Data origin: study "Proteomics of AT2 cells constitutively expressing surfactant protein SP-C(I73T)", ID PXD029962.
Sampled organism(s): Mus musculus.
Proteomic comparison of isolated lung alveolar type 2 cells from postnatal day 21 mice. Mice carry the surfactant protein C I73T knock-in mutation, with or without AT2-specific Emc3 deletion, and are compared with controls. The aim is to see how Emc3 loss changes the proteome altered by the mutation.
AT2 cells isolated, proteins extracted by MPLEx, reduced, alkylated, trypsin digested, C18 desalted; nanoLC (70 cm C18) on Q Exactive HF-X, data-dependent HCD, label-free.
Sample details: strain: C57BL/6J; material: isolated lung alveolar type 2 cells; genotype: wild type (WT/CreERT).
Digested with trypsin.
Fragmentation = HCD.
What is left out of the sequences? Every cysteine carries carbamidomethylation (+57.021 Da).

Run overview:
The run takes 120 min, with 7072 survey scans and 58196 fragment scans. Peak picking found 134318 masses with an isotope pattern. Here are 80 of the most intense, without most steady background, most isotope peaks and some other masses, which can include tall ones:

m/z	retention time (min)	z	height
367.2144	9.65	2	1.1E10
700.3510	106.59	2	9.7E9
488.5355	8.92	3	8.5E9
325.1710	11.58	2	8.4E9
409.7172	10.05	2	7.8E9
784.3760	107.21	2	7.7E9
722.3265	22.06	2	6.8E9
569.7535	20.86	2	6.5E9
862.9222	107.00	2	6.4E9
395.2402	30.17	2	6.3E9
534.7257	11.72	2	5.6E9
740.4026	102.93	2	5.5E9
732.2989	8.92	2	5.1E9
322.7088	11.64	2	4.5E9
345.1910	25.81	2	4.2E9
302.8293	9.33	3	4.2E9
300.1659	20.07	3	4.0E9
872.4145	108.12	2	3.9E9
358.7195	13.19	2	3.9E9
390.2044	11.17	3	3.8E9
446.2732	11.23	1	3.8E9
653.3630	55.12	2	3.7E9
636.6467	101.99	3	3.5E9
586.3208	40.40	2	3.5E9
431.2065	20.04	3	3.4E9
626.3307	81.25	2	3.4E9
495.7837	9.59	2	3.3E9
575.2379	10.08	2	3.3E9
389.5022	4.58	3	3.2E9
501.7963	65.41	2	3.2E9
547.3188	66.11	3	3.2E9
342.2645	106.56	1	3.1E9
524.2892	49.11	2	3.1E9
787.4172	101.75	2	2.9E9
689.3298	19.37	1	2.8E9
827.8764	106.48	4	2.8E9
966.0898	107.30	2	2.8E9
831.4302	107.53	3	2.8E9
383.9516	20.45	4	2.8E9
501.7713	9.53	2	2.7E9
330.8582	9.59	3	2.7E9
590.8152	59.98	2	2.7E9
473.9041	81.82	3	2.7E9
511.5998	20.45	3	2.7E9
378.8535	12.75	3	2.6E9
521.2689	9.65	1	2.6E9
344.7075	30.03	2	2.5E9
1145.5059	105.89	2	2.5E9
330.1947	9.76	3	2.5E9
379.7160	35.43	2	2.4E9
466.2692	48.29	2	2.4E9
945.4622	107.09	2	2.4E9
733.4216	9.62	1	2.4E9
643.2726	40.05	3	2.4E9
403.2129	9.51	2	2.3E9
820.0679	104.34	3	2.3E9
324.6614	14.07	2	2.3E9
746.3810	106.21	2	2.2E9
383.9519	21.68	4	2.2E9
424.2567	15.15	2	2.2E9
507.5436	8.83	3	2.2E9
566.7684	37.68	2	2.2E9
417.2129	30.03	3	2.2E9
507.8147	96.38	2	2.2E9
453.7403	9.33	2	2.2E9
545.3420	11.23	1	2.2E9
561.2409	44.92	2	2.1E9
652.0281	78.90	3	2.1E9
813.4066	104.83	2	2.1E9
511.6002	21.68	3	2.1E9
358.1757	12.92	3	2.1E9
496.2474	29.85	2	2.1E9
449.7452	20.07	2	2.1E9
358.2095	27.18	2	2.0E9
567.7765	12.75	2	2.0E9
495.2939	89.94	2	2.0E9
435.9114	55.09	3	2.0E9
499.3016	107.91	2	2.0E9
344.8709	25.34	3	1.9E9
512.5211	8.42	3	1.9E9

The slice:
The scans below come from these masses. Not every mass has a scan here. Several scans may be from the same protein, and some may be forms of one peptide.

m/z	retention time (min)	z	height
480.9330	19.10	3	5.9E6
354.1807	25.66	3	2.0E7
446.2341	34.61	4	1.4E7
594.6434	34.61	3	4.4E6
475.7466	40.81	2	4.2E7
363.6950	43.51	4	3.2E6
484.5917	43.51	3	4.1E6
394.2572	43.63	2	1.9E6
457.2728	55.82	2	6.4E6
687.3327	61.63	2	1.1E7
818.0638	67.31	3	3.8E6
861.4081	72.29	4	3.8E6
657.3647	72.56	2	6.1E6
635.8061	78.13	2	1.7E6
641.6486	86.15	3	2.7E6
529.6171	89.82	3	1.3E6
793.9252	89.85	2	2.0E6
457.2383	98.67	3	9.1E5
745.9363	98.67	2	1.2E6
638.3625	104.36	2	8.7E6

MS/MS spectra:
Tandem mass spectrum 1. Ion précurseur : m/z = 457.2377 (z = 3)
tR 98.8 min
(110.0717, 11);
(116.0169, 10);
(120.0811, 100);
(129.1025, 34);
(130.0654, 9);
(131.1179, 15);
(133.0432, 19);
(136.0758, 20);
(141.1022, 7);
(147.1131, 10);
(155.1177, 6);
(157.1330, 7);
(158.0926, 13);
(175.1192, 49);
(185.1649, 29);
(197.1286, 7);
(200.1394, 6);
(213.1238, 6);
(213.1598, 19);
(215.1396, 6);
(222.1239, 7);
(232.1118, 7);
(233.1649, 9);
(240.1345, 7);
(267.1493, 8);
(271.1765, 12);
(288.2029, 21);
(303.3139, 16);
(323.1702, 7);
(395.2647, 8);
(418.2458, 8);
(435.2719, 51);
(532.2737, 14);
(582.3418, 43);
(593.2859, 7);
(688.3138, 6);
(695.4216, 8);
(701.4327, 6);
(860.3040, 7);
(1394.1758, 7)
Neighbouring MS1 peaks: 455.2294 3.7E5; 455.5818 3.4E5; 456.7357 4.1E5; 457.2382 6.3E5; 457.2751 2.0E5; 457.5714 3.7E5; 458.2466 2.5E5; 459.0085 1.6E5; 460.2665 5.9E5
Likeliest peptide: KQEECLFFLR
How sure: 0.99
Ions assigned:
m/z 175.12: y(1)
m/z 288.20: y(2)
m/z 435.27: y(3)
m/z 582.34: y(4)
m/z 695.42: y(5)
m/z 158.09: y(1)-NH3
m/z 271.18: y(2)-NH3
m/z 418.25: y(3)-NH3
m/z 240.13: b(2)-NH3
m/z 120.08: b(2)-H2O++
m/z 133.04: imm(C(cam))

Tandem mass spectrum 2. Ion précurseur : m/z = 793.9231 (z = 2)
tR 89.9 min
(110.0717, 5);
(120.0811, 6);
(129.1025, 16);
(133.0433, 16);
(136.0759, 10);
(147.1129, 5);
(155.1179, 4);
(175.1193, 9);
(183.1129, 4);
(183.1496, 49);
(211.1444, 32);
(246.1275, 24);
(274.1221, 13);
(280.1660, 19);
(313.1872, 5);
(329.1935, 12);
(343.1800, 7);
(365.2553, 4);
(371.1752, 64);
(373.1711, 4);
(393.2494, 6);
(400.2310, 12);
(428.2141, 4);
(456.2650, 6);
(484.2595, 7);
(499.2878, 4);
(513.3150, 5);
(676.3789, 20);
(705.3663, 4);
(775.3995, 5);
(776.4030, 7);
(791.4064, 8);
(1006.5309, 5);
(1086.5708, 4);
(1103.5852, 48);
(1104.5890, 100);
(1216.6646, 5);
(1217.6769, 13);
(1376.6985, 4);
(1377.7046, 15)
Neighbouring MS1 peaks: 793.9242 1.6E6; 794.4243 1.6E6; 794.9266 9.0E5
Likeliest peptide: PICLPSKDYIAPGR
How sure: 0.99
Ions assigned:
m/z 175.12: y(1)
m/z 329.19: y(3)
m/z 400.23: y(4)
m/z 513.32: y(5)
m/z 676.38: y(6)
m/z 791.41: y(7)
m/z 1006.53: y(9)
m/z 1103.59: y(10)
m/z 1216.66: y(11)
m/z 1376.70: y(12)
m/z 211.14: b(2)
m/z 371.18: b(3)
m/z 484.26: b(4)
m/z 183.15: a(2)
m/z 343.18: a(3)
m/z 456.27: a(4)
m/z 246.13: IC-CO internal
m/z 274.12: IC internal
m/z 313.19: PSK internal
m/z 428.21: PSKD internal
m/z 133.04: imm(C(cam))
m/z 136.08: imm(Y)

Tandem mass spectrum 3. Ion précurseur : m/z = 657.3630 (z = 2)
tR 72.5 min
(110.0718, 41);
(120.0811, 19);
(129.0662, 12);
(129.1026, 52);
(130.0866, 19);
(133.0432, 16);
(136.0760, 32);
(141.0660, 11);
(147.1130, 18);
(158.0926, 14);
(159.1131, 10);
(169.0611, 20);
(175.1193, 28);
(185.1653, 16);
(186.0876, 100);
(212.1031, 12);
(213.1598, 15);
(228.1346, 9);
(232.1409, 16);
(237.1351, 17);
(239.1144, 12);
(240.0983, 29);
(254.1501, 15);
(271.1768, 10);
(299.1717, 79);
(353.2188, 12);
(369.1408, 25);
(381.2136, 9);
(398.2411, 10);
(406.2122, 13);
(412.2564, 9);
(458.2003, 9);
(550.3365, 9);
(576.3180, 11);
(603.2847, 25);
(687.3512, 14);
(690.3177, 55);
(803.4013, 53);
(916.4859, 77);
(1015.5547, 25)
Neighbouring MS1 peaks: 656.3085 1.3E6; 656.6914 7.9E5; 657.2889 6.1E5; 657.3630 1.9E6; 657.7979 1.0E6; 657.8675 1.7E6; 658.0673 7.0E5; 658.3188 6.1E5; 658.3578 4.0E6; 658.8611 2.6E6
Likeliest peptide: ANLVLLSGANEGR
How sure: 0.99
Ions assigned:
m/z 175.12: y(1)
m/z 232.14: y(2)
m/z 603.28: y(6)
m/z 690.32: y(7)
m/z 803.40: y(8)
m/z 916.49: y(9)
m/z 1015.55: y(10)
m/z 186.09: b(2)
m/z 299.17: b(3)
m/z 398.24: b(4)
m/z 458.20: y(4)-NH3
m/z 169.06: b(2)-NH3
m/z 381.21: b(4)-NH3
m/z 158.09: a(2)
m/z 271.18: a(3)
m/z 129.07: GA internal
m/z 185.17: LV-CO internal
m/z 213.16: LV internal
m/z 228.13: NL internal

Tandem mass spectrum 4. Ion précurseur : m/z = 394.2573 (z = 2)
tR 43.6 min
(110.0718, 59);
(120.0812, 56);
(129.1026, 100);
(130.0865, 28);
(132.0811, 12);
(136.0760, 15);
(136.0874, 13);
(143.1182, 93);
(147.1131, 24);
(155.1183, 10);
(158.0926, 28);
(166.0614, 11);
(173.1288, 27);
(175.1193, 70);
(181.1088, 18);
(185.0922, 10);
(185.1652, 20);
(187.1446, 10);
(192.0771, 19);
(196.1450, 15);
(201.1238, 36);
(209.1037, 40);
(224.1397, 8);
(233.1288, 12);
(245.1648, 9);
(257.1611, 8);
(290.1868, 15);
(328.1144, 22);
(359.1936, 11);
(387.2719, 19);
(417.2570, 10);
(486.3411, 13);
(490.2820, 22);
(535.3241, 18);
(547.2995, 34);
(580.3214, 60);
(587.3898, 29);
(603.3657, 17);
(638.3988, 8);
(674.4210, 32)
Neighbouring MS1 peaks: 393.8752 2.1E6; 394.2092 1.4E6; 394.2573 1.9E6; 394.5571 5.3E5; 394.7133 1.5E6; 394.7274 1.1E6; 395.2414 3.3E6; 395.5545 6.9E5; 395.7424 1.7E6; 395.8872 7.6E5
Likeliest peptide: LSTVLVR
How sure: 0.98
Ions assigned:
m/z 175.12: y(1)
m/z 387.27: y(3)
m/z 486.34: y(4)
m/z 587.39: y(5)
m/z 674.42: y(6)
m/z 201.12: b(2)
m/z 158.09: y(1)-NH3
m/z 257.16: y(2)-NH3
m/z 173.13: a(2)

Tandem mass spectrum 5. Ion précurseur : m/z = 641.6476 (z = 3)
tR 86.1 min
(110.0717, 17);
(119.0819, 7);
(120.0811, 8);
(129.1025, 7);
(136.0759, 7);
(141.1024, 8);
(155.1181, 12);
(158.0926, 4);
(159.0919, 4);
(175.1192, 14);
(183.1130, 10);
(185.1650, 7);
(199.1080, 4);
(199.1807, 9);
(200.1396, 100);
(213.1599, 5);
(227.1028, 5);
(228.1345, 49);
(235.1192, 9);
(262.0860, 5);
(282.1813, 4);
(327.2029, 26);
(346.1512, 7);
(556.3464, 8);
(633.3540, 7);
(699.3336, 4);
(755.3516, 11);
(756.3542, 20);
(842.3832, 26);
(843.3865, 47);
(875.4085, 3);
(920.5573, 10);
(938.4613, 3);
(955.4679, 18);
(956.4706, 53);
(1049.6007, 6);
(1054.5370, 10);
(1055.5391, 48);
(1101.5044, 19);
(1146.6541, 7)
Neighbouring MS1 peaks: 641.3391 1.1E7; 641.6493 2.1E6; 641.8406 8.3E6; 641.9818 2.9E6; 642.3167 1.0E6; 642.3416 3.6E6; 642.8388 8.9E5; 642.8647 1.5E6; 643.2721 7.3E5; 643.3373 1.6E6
Likeliest peptide: ILTNWGHPEYTCIYR
How sure: 0.60
Ions assigned:
m/z 175.12: y(1)
m/z 875.41: y(6)
m/z 1101.50: y(8)
m/z 158.09: y(1)-NH3
m/z 199.18: a(2)
m/z 110.07: imm(H)
m/z 136.08: imm(Y)
m/z 159.09: imm(W)
Likely also present: NIVLSGGSTMFR (2+, m/z 641.34): b(2) 228.13, b(3) 327.20, y(7) 755.35, y(8) 842.38, y(9) 955.47, y(10) 1054.54

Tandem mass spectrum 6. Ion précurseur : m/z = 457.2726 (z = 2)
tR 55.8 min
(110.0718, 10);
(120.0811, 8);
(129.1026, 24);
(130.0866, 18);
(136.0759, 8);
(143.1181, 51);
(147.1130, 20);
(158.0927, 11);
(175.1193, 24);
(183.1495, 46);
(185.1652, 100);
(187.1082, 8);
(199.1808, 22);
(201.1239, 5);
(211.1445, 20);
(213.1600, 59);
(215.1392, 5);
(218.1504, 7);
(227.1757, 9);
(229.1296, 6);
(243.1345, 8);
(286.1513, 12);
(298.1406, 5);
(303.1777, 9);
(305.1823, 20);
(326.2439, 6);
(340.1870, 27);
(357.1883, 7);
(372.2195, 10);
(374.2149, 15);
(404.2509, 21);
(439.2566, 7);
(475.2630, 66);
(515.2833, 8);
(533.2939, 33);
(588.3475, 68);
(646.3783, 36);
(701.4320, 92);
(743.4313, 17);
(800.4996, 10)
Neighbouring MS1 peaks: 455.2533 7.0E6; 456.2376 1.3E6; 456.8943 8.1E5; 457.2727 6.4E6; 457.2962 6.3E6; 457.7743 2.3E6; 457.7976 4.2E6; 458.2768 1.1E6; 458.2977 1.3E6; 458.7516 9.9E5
Likeliest peptide: GLPLEVSAK
How sure: 0.99
Ions assigned:
m/z 147.11: y(1)
m/z 218.15: y(2)
m/z 305.18: y(3)
m/z 404.25: y(4)
m/z 533.29: y(5)
m/z 646.38: y(6)
m/z 743.43: y(7)
m/z 372.22: y(7)++
m/z 129.10: y(1)-H2O
m/z 130.09: y(1)-NH3
m/z 201.12: y(2)-NH3
m/z 515.28: y(5)-H2O
m/z 143.12: a(2)
m/z 340.19: PLE internal
m/z 439.26: PLEV internal
Likely also present: LVIITAGAR (2+, m/z 457.30): y(1) 175.12, b(2) 213.16, y(3) 303.18, b(3) 326.24, y(4) 374.21, y(5) 475.26, y(6) 588.35, y(7) 701.43, y(8) 800.50

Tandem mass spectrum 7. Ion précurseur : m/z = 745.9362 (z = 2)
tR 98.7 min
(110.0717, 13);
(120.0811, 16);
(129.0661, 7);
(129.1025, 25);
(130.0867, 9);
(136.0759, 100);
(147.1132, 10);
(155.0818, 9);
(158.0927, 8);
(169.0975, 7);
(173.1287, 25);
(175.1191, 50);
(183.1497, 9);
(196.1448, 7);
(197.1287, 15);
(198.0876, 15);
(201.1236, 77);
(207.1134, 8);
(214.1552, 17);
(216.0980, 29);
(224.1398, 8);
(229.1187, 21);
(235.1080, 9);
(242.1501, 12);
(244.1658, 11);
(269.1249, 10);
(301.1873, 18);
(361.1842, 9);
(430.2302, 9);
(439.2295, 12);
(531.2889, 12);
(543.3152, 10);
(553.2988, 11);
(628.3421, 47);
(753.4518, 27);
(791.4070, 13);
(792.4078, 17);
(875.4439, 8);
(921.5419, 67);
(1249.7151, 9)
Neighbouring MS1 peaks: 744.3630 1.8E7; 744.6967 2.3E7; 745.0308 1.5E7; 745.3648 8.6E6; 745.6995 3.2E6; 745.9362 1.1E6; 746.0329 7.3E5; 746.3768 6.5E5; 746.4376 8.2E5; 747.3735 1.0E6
Likeliest peptide: QLTNIPAPILEGPK
How sure: 0.99
Ions assigned:
m/z 147.11: y(1)
m/z 244.17: y(2)
m/z 301.19: y(3)
m/z 430.23: y(4)
m/z 543.32: y(5)
m/z 753.45: y(7)
m/z 921.54: y(9)
m/z 1249.72: y(12)
m/z 242.15: b(2)
m/z 129.10: y(1)-H2O
m/z 130.09: y(1)-NH3
m/z 224.14: b(2)-H2O
m/z 439.23: b(4)-H2O
m/z 553.30: b(5)-NH3
m/z 214.16: a(2)
Likely also present: DLYANTVLSGGTTM[Oxidation]YPGIADR (3+, m/z 744.36): y(1) 175.12, b(2) 229.12, y(3) 361.18, y(5) 531.29, y(6) 628.34, y(7) 791.41

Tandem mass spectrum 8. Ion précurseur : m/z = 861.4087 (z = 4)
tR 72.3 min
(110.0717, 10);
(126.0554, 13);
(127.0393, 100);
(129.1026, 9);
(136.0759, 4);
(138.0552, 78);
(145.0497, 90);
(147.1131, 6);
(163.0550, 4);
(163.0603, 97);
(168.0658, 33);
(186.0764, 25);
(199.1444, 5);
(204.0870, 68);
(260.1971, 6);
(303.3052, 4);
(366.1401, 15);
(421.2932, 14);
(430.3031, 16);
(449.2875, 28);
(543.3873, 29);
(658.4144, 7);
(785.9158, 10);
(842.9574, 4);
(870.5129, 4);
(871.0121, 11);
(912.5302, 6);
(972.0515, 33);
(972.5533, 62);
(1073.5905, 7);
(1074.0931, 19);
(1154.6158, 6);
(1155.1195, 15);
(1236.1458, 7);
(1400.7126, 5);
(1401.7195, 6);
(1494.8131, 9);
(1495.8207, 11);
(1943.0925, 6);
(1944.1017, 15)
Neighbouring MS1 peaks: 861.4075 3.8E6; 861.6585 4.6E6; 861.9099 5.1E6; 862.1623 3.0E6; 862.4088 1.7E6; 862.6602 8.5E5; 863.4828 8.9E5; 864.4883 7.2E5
Likeliest peptide: VVLHPN[Glycan:HexNAc2Hex8]HSVVDIGLIK
How sure: 0.90
Ions assigned:
m/z 147.11: y(1)
m/z 260.20: y(2)
m/z 430.30: y(4)
m/z 543.39: y(5)
m/z 658.41: y(6)
m/z 199.14: b(2)
m/z 449.29: b(4)
m/z 129.10: y(1)-H2O
m/z 421.29: a(4)
m/z 138.06: ox HexNAc fragment
m/z 168.07: ox HexNAc-2H2O
m/z 186.08: ox HexNAc-H2O
m/z 204.09: ox HexNAc
m/z 366.14: ox HexHexNAc
m/z 870.51: Y0++
m/z 972.05: Y1++
m/z 1073.59: Y2++
m/z 1154.62: Y3++
m/z 1943.09: Y1
m/z 110.07: imm(H)
m/z 972.55: Y1++ 13C
m/z 1155.12: Y3++ 13C

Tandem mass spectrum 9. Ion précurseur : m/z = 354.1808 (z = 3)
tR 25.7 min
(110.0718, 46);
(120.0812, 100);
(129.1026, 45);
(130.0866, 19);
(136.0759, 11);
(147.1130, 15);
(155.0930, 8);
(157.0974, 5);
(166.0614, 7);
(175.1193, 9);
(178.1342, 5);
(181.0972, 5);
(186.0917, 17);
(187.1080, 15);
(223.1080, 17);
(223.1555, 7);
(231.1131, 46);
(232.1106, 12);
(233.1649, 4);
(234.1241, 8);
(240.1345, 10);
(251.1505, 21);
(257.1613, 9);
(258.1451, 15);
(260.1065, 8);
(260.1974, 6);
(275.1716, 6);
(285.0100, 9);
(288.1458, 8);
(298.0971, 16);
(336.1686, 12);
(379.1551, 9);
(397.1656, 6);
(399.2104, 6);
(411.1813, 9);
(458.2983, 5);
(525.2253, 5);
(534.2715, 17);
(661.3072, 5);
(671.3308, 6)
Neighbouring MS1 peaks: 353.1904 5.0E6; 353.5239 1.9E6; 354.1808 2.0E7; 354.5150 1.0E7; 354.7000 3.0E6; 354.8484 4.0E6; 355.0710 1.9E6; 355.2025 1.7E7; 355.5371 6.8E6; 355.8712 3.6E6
Likeliest peptide: EFLHCVQK
How sure: 0.99
Ions assigned:
m/z 147.11: y(1)
m/z 275.17: y(2)
m/z 534.27: y(4)
m/z 671.33: y(5)
m/z 336.17: y(5)++
m/z 129.10: y(1)-H2O
m/z 130.09: y(1)-NH3
m/z 257.16: y(2)-H2O
m/z 258.15: y(2)-NH3
m/z 223.16: LH-CO internal
m/z 232.11: CV-CO internal
m/z 251.15: LH internal
m/z 260.11: CV internal
m/z 298.10: HC internal
m/z 397.17: HCV internal
m/z 411.18: LHC internal
m/z 525.23: HCVQ internal
m/z 110.07: imm(H)
m/z 120.08: imm(F)

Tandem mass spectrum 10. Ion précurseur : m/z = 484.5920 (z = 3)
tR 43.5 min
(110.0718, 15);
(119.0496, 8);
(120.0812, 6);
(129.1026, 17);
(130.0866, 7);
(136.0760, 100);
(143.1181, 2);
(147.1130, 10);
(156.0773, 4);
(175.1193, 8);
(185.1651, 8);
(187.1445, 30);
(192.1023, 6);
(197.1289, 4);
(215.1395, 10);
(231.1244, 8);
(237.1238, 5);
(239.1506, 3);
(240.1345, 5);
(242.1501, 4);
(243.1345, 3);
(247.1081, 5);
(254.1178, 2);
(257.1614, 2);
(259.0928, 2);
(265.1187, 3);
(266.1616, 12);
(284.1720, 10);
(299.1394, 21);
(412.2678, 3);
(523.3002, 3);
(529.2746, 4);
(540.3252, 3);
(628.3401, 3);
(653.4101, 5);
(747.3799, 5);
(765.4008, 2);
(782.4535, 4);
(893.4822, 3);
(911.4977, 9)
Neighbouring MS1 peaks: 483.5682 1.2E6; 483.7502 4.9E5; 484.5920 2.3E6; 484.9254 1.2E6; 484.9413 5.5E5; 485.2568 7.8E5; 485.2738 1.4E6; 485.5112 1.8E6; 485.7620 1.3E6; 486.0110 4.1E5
Likeliest peptide: YYTLEEIQKHK
How sure: 0.95
Ions assigned:
m/z 147.11: y(1)
m/z 284.17: y(2)
m/z 412.27: y(3)
m/z 540.33: y(4)
m/z 653.41: y(5)
m/z 782.45: y(6)
m/z 911.50: y(7)
m/z 129.10: y(1)-H2O
m/z 130.09: y(1)-NH3
m/z 266.16: y(2)-H2O
m/z 523.30: y(4)-NH3
m/z 893.48: y(7)-H2O
m/z 299.14: a(2)
m/z 187.14: TL-CO internal
m/z 197.13: TL-H2O internal
m/z 215.14: TL internal
m/z 237.12: YT-CO internal
m/z 242.15: IQ internal
m/z 243.13: LE internal
m/z 247.11: YT-H2O internal
m/z 257.16: QK internal
m/z 259.09: EE internal
m/z 265.12: YT internal
m/z 110.07: imm(H)
m/z 136.08: imm(Y)

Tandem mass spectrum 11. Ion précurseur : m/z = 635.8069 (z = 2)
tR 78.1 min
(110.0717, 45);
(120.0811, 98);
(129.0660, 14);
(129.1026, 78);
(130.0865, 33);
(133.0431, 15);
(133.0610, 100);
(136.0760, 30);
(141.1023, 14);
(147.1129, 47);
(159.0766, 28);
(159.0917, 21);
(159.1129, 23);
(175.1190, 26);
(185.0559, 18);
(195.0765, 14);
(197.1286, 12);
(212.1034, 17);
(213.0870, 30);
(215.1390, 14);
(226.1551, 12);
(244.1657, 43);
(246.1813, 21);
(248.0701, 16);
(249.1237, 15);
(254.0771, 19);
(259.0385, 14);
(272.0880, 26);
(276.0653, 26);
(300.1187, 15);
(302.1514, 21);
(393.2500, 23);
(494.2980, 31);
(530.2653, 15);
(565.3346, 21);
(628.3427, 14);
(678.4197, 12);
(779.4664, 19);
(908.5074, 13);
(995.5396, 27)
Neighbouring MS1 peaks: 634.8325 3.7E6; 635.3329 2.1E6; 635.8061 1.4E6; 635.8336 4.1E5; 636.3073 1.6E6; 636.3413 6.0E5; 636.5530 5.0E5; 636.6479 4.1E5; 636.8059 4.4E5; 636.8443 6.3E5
Likeliest peptide: DCSETLATFVK
How sure: 0.99
Ions assigned:
m/z 147.11: y(1)
m/z 246.18: y(2)
m/z 393.25: y(3)
m/z 494.30: y(4)
m/z 565.33: y(5)
m/z 678.42: y(6)
m/z 779.47: y(7)
m/z 908.51: y(8)
m/z 995.54: y(9)
m/z 276.07: b(2)
m/z 129.10: y(1)-H2O
m/z 130.09: y(1)-NH3
m/z 248.07: a(2)
m/z 120.08: imm(F)
m/z 133.04: imm(C(cam))

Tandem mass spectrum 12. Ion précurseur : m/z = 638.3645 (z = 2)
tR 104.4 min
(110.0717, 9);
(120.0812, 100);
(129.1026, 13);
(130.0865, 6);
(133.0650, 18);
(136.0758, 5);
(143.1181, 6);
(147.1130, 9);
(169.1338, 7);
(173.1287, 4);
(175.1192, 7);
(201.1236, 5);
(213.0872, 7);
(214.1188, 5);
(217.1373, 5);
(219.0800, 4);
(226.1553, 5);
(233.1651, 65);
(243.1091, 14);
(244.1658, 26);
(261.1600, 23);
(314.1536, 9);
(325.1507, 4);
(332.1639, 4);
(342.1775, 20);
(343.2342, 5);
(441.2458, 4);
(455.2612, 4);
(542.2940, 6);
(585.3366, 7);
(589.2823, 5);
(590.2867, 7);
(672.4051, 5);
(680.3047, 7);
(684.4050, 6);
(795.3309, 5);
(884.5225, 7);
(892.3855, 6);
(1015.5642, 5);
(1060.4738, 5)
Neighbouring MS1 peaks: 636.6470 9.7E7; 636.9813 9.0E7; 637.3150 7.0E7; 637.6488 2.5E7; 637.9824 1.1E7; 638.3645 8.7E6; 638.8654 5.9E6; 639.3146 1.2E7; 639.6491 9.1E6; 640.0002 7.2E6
Likeliest peptide: FLMSLVNQVPK
How sure: 0.99
Ions assigned:
m/z 147.11: y(1)
m/z 244.17: y(2)
m/z 343.23: y(3)
m/z 585.34: y(5)
m/z 684.41: y(6)
m/z 884.52: y(8)
m/z 1015.56: y(9)
m/z 261.16: b(2)
m/z 129.10: y(1)-H2O
m/z 130.09: y(1)-NH3
m/z 226.16: y(2)-H2O
m/z 233.17: a(2)
m/z 173.13: SL-CO internal
m/z 201.12: SL internal
m/z 214.12: VN internal
m/z 219.08: MS internal
m/z 243.11: NQ internal
m/z 314.15: LMS-H2O internal
m/z 332.16: LMS internal
m/z 342.18: VNQ internal
m/z 441.25: VNQV internal
m/z 455.26: LVNQ internal
m/z 120.08: imm(F)

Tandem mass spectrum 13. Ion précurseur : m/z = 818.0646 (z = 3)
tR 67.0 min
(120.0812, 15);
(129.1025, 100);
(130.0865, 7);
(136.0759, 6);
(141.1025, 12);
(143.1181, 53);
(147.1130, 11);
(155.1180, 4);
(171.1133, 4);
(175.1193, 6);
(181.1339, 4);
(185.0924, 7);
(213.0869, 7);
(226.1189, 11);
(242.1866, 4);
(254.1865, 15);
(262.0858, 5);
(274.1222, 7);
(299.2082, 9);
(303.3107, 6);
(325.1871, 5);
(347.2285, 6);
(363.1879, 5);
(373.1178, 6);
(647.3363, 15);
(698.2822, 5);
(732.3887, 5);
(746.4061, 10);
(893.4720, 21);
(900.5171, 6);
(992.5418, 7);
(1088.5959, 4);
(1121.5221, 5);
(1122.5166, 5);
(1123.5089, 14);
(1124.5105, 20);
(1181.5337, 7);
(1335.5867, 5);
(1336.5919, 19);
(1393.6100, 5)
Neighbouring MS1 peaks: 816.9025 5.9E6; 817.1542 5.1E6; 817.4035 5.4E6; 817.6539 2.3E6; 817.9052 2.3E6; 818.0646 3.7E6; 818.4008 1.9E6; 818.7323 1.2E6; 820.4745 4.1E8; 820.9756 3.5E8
Likeliest peptide: LKENDENCGPTTTVFVGNISEK
How sure: 0.90
Ions assigned:
m/z 147.11: y(1)
m/z 363.19: y(3)
m/z 647.34: y(6)
m/z 746.41: y(7)
m/z 893.47: y(8)
m/z 992.54: y(9)
m/z 242.19: b(2)
m/z 129.10: y(1)-H2O
m/z 130.09: y(1)-NH3
m/z 120.08: imm(F)

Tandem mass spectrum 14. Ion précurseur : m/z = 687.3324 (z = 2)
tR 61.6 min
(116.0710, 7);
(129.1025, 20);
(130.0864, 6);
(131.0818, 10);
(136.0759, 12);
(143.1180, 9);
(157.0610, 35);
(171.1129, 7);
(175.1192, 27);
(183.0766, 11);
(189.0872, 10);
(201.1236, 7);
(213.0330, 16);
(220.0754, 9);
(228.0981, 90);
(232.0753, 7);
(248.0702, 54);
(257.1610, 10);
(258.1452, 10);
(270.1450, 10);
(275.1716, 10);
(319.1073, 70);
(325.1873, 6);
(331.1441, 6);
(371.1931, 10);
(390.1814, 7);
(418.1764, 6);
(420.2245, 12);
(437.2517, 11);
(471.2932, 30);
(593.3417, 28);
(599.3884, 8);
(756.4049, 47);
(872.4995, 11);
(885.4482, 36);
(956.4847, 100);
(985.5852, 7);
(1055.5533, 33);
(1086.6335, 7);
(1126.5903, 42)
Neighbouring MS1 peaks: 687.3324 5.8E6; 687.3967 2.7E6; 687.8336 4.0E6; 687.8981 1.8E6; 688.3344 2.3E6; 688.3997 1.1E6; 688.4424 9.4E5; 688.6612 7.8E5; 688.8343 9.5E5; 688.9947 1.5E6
Likeliest peptide: SCAVAEYGVYVR
How sure: 0.99
Ions assigned:
m/z 175.12: y(1)
m/z 437.25: y(3)
m/z 593.34: y(5)
m/z 756.40: y(6)
m/z 885.45: y(7)
m/z 956.48: y(8)
m/z 1055.55: y(9)
m/z 1126.59: y(10)
m/z 248.07: b(2)
m/z 319.11: b(3)
m/z 418.18: b(4)
m/z 257.16: y(2)-NH3
m/z 420.22: y(3)-NH3
m/z 220.08: a(2)
m/z 390.18: a(4)
m/z 143.12: AV-CO internal
m/z 171.11: AV internal
m/z 232.08: CA internal
m/z 331.14: CAV internal
m/z 371.19: AVAE internal
m/z 136.08: imm(Y)

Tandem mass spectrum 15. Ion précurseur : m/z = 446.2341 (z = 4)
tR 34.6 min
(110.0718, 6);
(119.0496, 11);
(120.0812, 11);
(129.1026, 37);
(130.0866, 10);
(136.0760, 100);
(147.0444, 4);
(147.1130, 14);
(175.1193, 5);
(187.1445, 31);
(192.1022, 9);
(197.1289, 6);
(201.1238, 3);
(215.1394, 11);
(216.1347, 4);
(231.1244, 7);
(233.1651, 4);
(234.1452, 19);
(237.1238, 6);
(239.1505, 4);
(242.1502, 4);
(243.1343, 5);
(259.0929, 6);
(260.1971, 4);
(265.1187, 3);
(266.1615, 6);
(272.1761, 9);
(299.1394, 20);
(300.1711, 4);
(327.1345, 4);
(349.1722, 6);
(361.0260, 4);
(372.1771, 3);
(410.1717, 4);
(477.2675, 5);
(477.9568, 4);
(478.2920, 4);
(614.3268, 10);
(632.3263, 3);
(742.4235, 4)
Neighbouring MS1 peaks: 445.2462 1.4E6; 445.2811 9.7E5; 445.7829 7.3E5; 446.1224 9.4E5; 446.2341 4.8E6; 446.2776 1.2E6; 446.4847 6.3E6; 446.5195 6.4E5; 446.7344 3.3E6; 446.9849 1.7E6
Relative to scan 10, this peptide measures about 330.15 Da heavier. The peaks in common include scan 10's y(1). Moved by the same mass: that scan's y(2) to 614.33 (y(5) here), y(3) to 742.42 (y(6) here).
Likeliest peptide: YYTLEEIQKHKDSK
How sure: 0.99
Ions assigned:
m/z 147.11: y(1)
m/z 234.15: y(2)
m/z 349.17: y(3)
m/z 477.27: y(4)
m/z 614.33: y(5)
m/z 742.42: y(6)
m/z 327.13: b(2)
m/z 129.10: y(1)-H2O
m/z 130.09: y(1)-NH3
m/z 216.13: y(2)-H2O
m/z 410.17: b(3)-H2O
m/z 299.14: a(2)
m/z 187.14: TL-CO internal
m/z 197.13: TL-H2O internal
m/z 215.14: TL internal
m/z 237.12: YT-CO internal
m/z 242.15: IQ internal
m/z 243.13: LE internal
m/z 259.09: EE internal
m/z 265.12: YT internal
m/z 266.16: KH internal
m/z 372.18: LEE internal
m/z 110.07: imm(H)
m/z 136.08: imm(Y)

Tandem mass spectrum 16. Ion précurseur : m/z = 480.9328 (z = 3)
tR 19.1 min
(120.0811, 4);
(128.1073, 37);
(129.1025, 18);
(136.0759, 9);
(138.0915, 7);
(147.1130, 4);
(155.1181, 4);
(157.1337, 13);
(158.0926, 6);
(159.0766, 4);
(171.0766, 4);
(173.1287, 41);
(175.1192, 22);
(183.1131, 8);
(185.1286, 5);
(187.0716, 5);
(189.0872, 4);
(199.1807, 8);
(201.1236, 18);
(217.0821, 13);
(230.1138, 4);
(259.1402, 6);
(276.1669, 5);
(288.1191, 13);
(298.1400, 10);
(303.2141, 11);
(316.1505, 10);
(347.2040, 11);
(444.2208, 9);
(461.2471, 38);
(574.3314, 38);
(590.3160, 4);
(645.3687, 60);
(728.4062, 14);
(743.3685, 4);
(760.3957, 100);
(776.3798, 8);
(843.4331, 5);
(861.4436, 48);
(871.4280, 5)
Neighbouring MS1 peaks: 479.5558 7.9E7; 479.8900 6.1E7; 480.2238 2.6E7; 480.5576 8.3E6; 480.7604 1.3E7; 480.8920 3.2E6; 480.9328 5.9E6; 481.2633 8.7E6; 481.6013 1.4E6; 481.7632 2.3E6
Likeliest peptide: LLQTQEPVNDKR
How sure: 0.90
Ions assigned:
m/z 175.12: y(1)
m/z 303.21: y(2)
m/z 728.41: y(6)
m/z 158.09: y(1)-NH3
m/z 199.18: a(2)

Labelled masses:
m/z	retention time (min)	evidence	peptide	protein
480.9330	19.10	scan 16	LLQTQEPVNDKR	Ccdc181
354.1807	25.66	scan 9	EFLHCVQK	Cpt2
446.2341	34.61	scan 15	YYTLEEIQKHKDSK	Cyb5a
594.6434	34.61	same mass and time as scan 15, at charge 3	YYTLEEIQKHKDSK	Cyb5a
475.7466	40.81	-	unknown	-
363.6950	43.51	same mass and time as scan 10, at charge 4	YYTLEEIQKHK	Cyb5a
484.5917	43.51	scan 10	YYTLEEIQKHK	Cyb5a
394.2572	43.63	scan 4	LSTVLVR	Arhgef12
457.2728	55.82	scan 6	GLPLEVSAK	Oplah
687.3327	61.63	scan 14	SCAVAEYGVYVR	Hp
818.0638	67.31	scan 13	LKENDENCGPTTTVFVGNISEK	Rbm25
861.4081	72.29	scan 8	VVLHPN[Glycan:HexNAc2Hex8]HSVVDIGLIK	Hp
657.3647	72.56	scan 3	ANLVLLSGANEGR	Nrdc
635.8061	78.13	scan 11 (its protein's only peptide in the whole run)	DCSETLATFVK	Rhbdf2 (rests on one peptide)
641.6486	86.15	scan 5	ILTNWGHPEYTCIYR (uncertain)	Sun2, if the peptide is right
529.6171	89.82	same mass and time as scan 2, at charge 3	PICLPSKDYIAPGR	Hp
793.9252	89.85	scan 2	PICLPSKDYIAPGR	Hp
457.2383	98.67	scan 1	KQEECLFFLR	Ccdc181
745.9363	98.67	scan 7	QLTNIPAPILEGPK	Spag17
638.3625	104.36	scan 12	FLMSLVNQVPK	Eif3f

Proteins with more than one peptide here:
- Scans 1 and 16: 2 peptides of Coiled-coil domain-containing protein 181 (Ccdc181, Q80ZU5). These scans cover residues 137-148 and 436-445 of its 509 residues.
- Scans 2, 8 and 14: 3 peptides of Haptoglobin (Hp, Q61646). These scans cover residues 177-192, 205-218 and 321-332 of its 347 residues.
- Scans 10 and 15: 2 peptides of Cytochrome b5 (Cyb5a, P56395). These scans cover residues 11-24 of its 134 residues.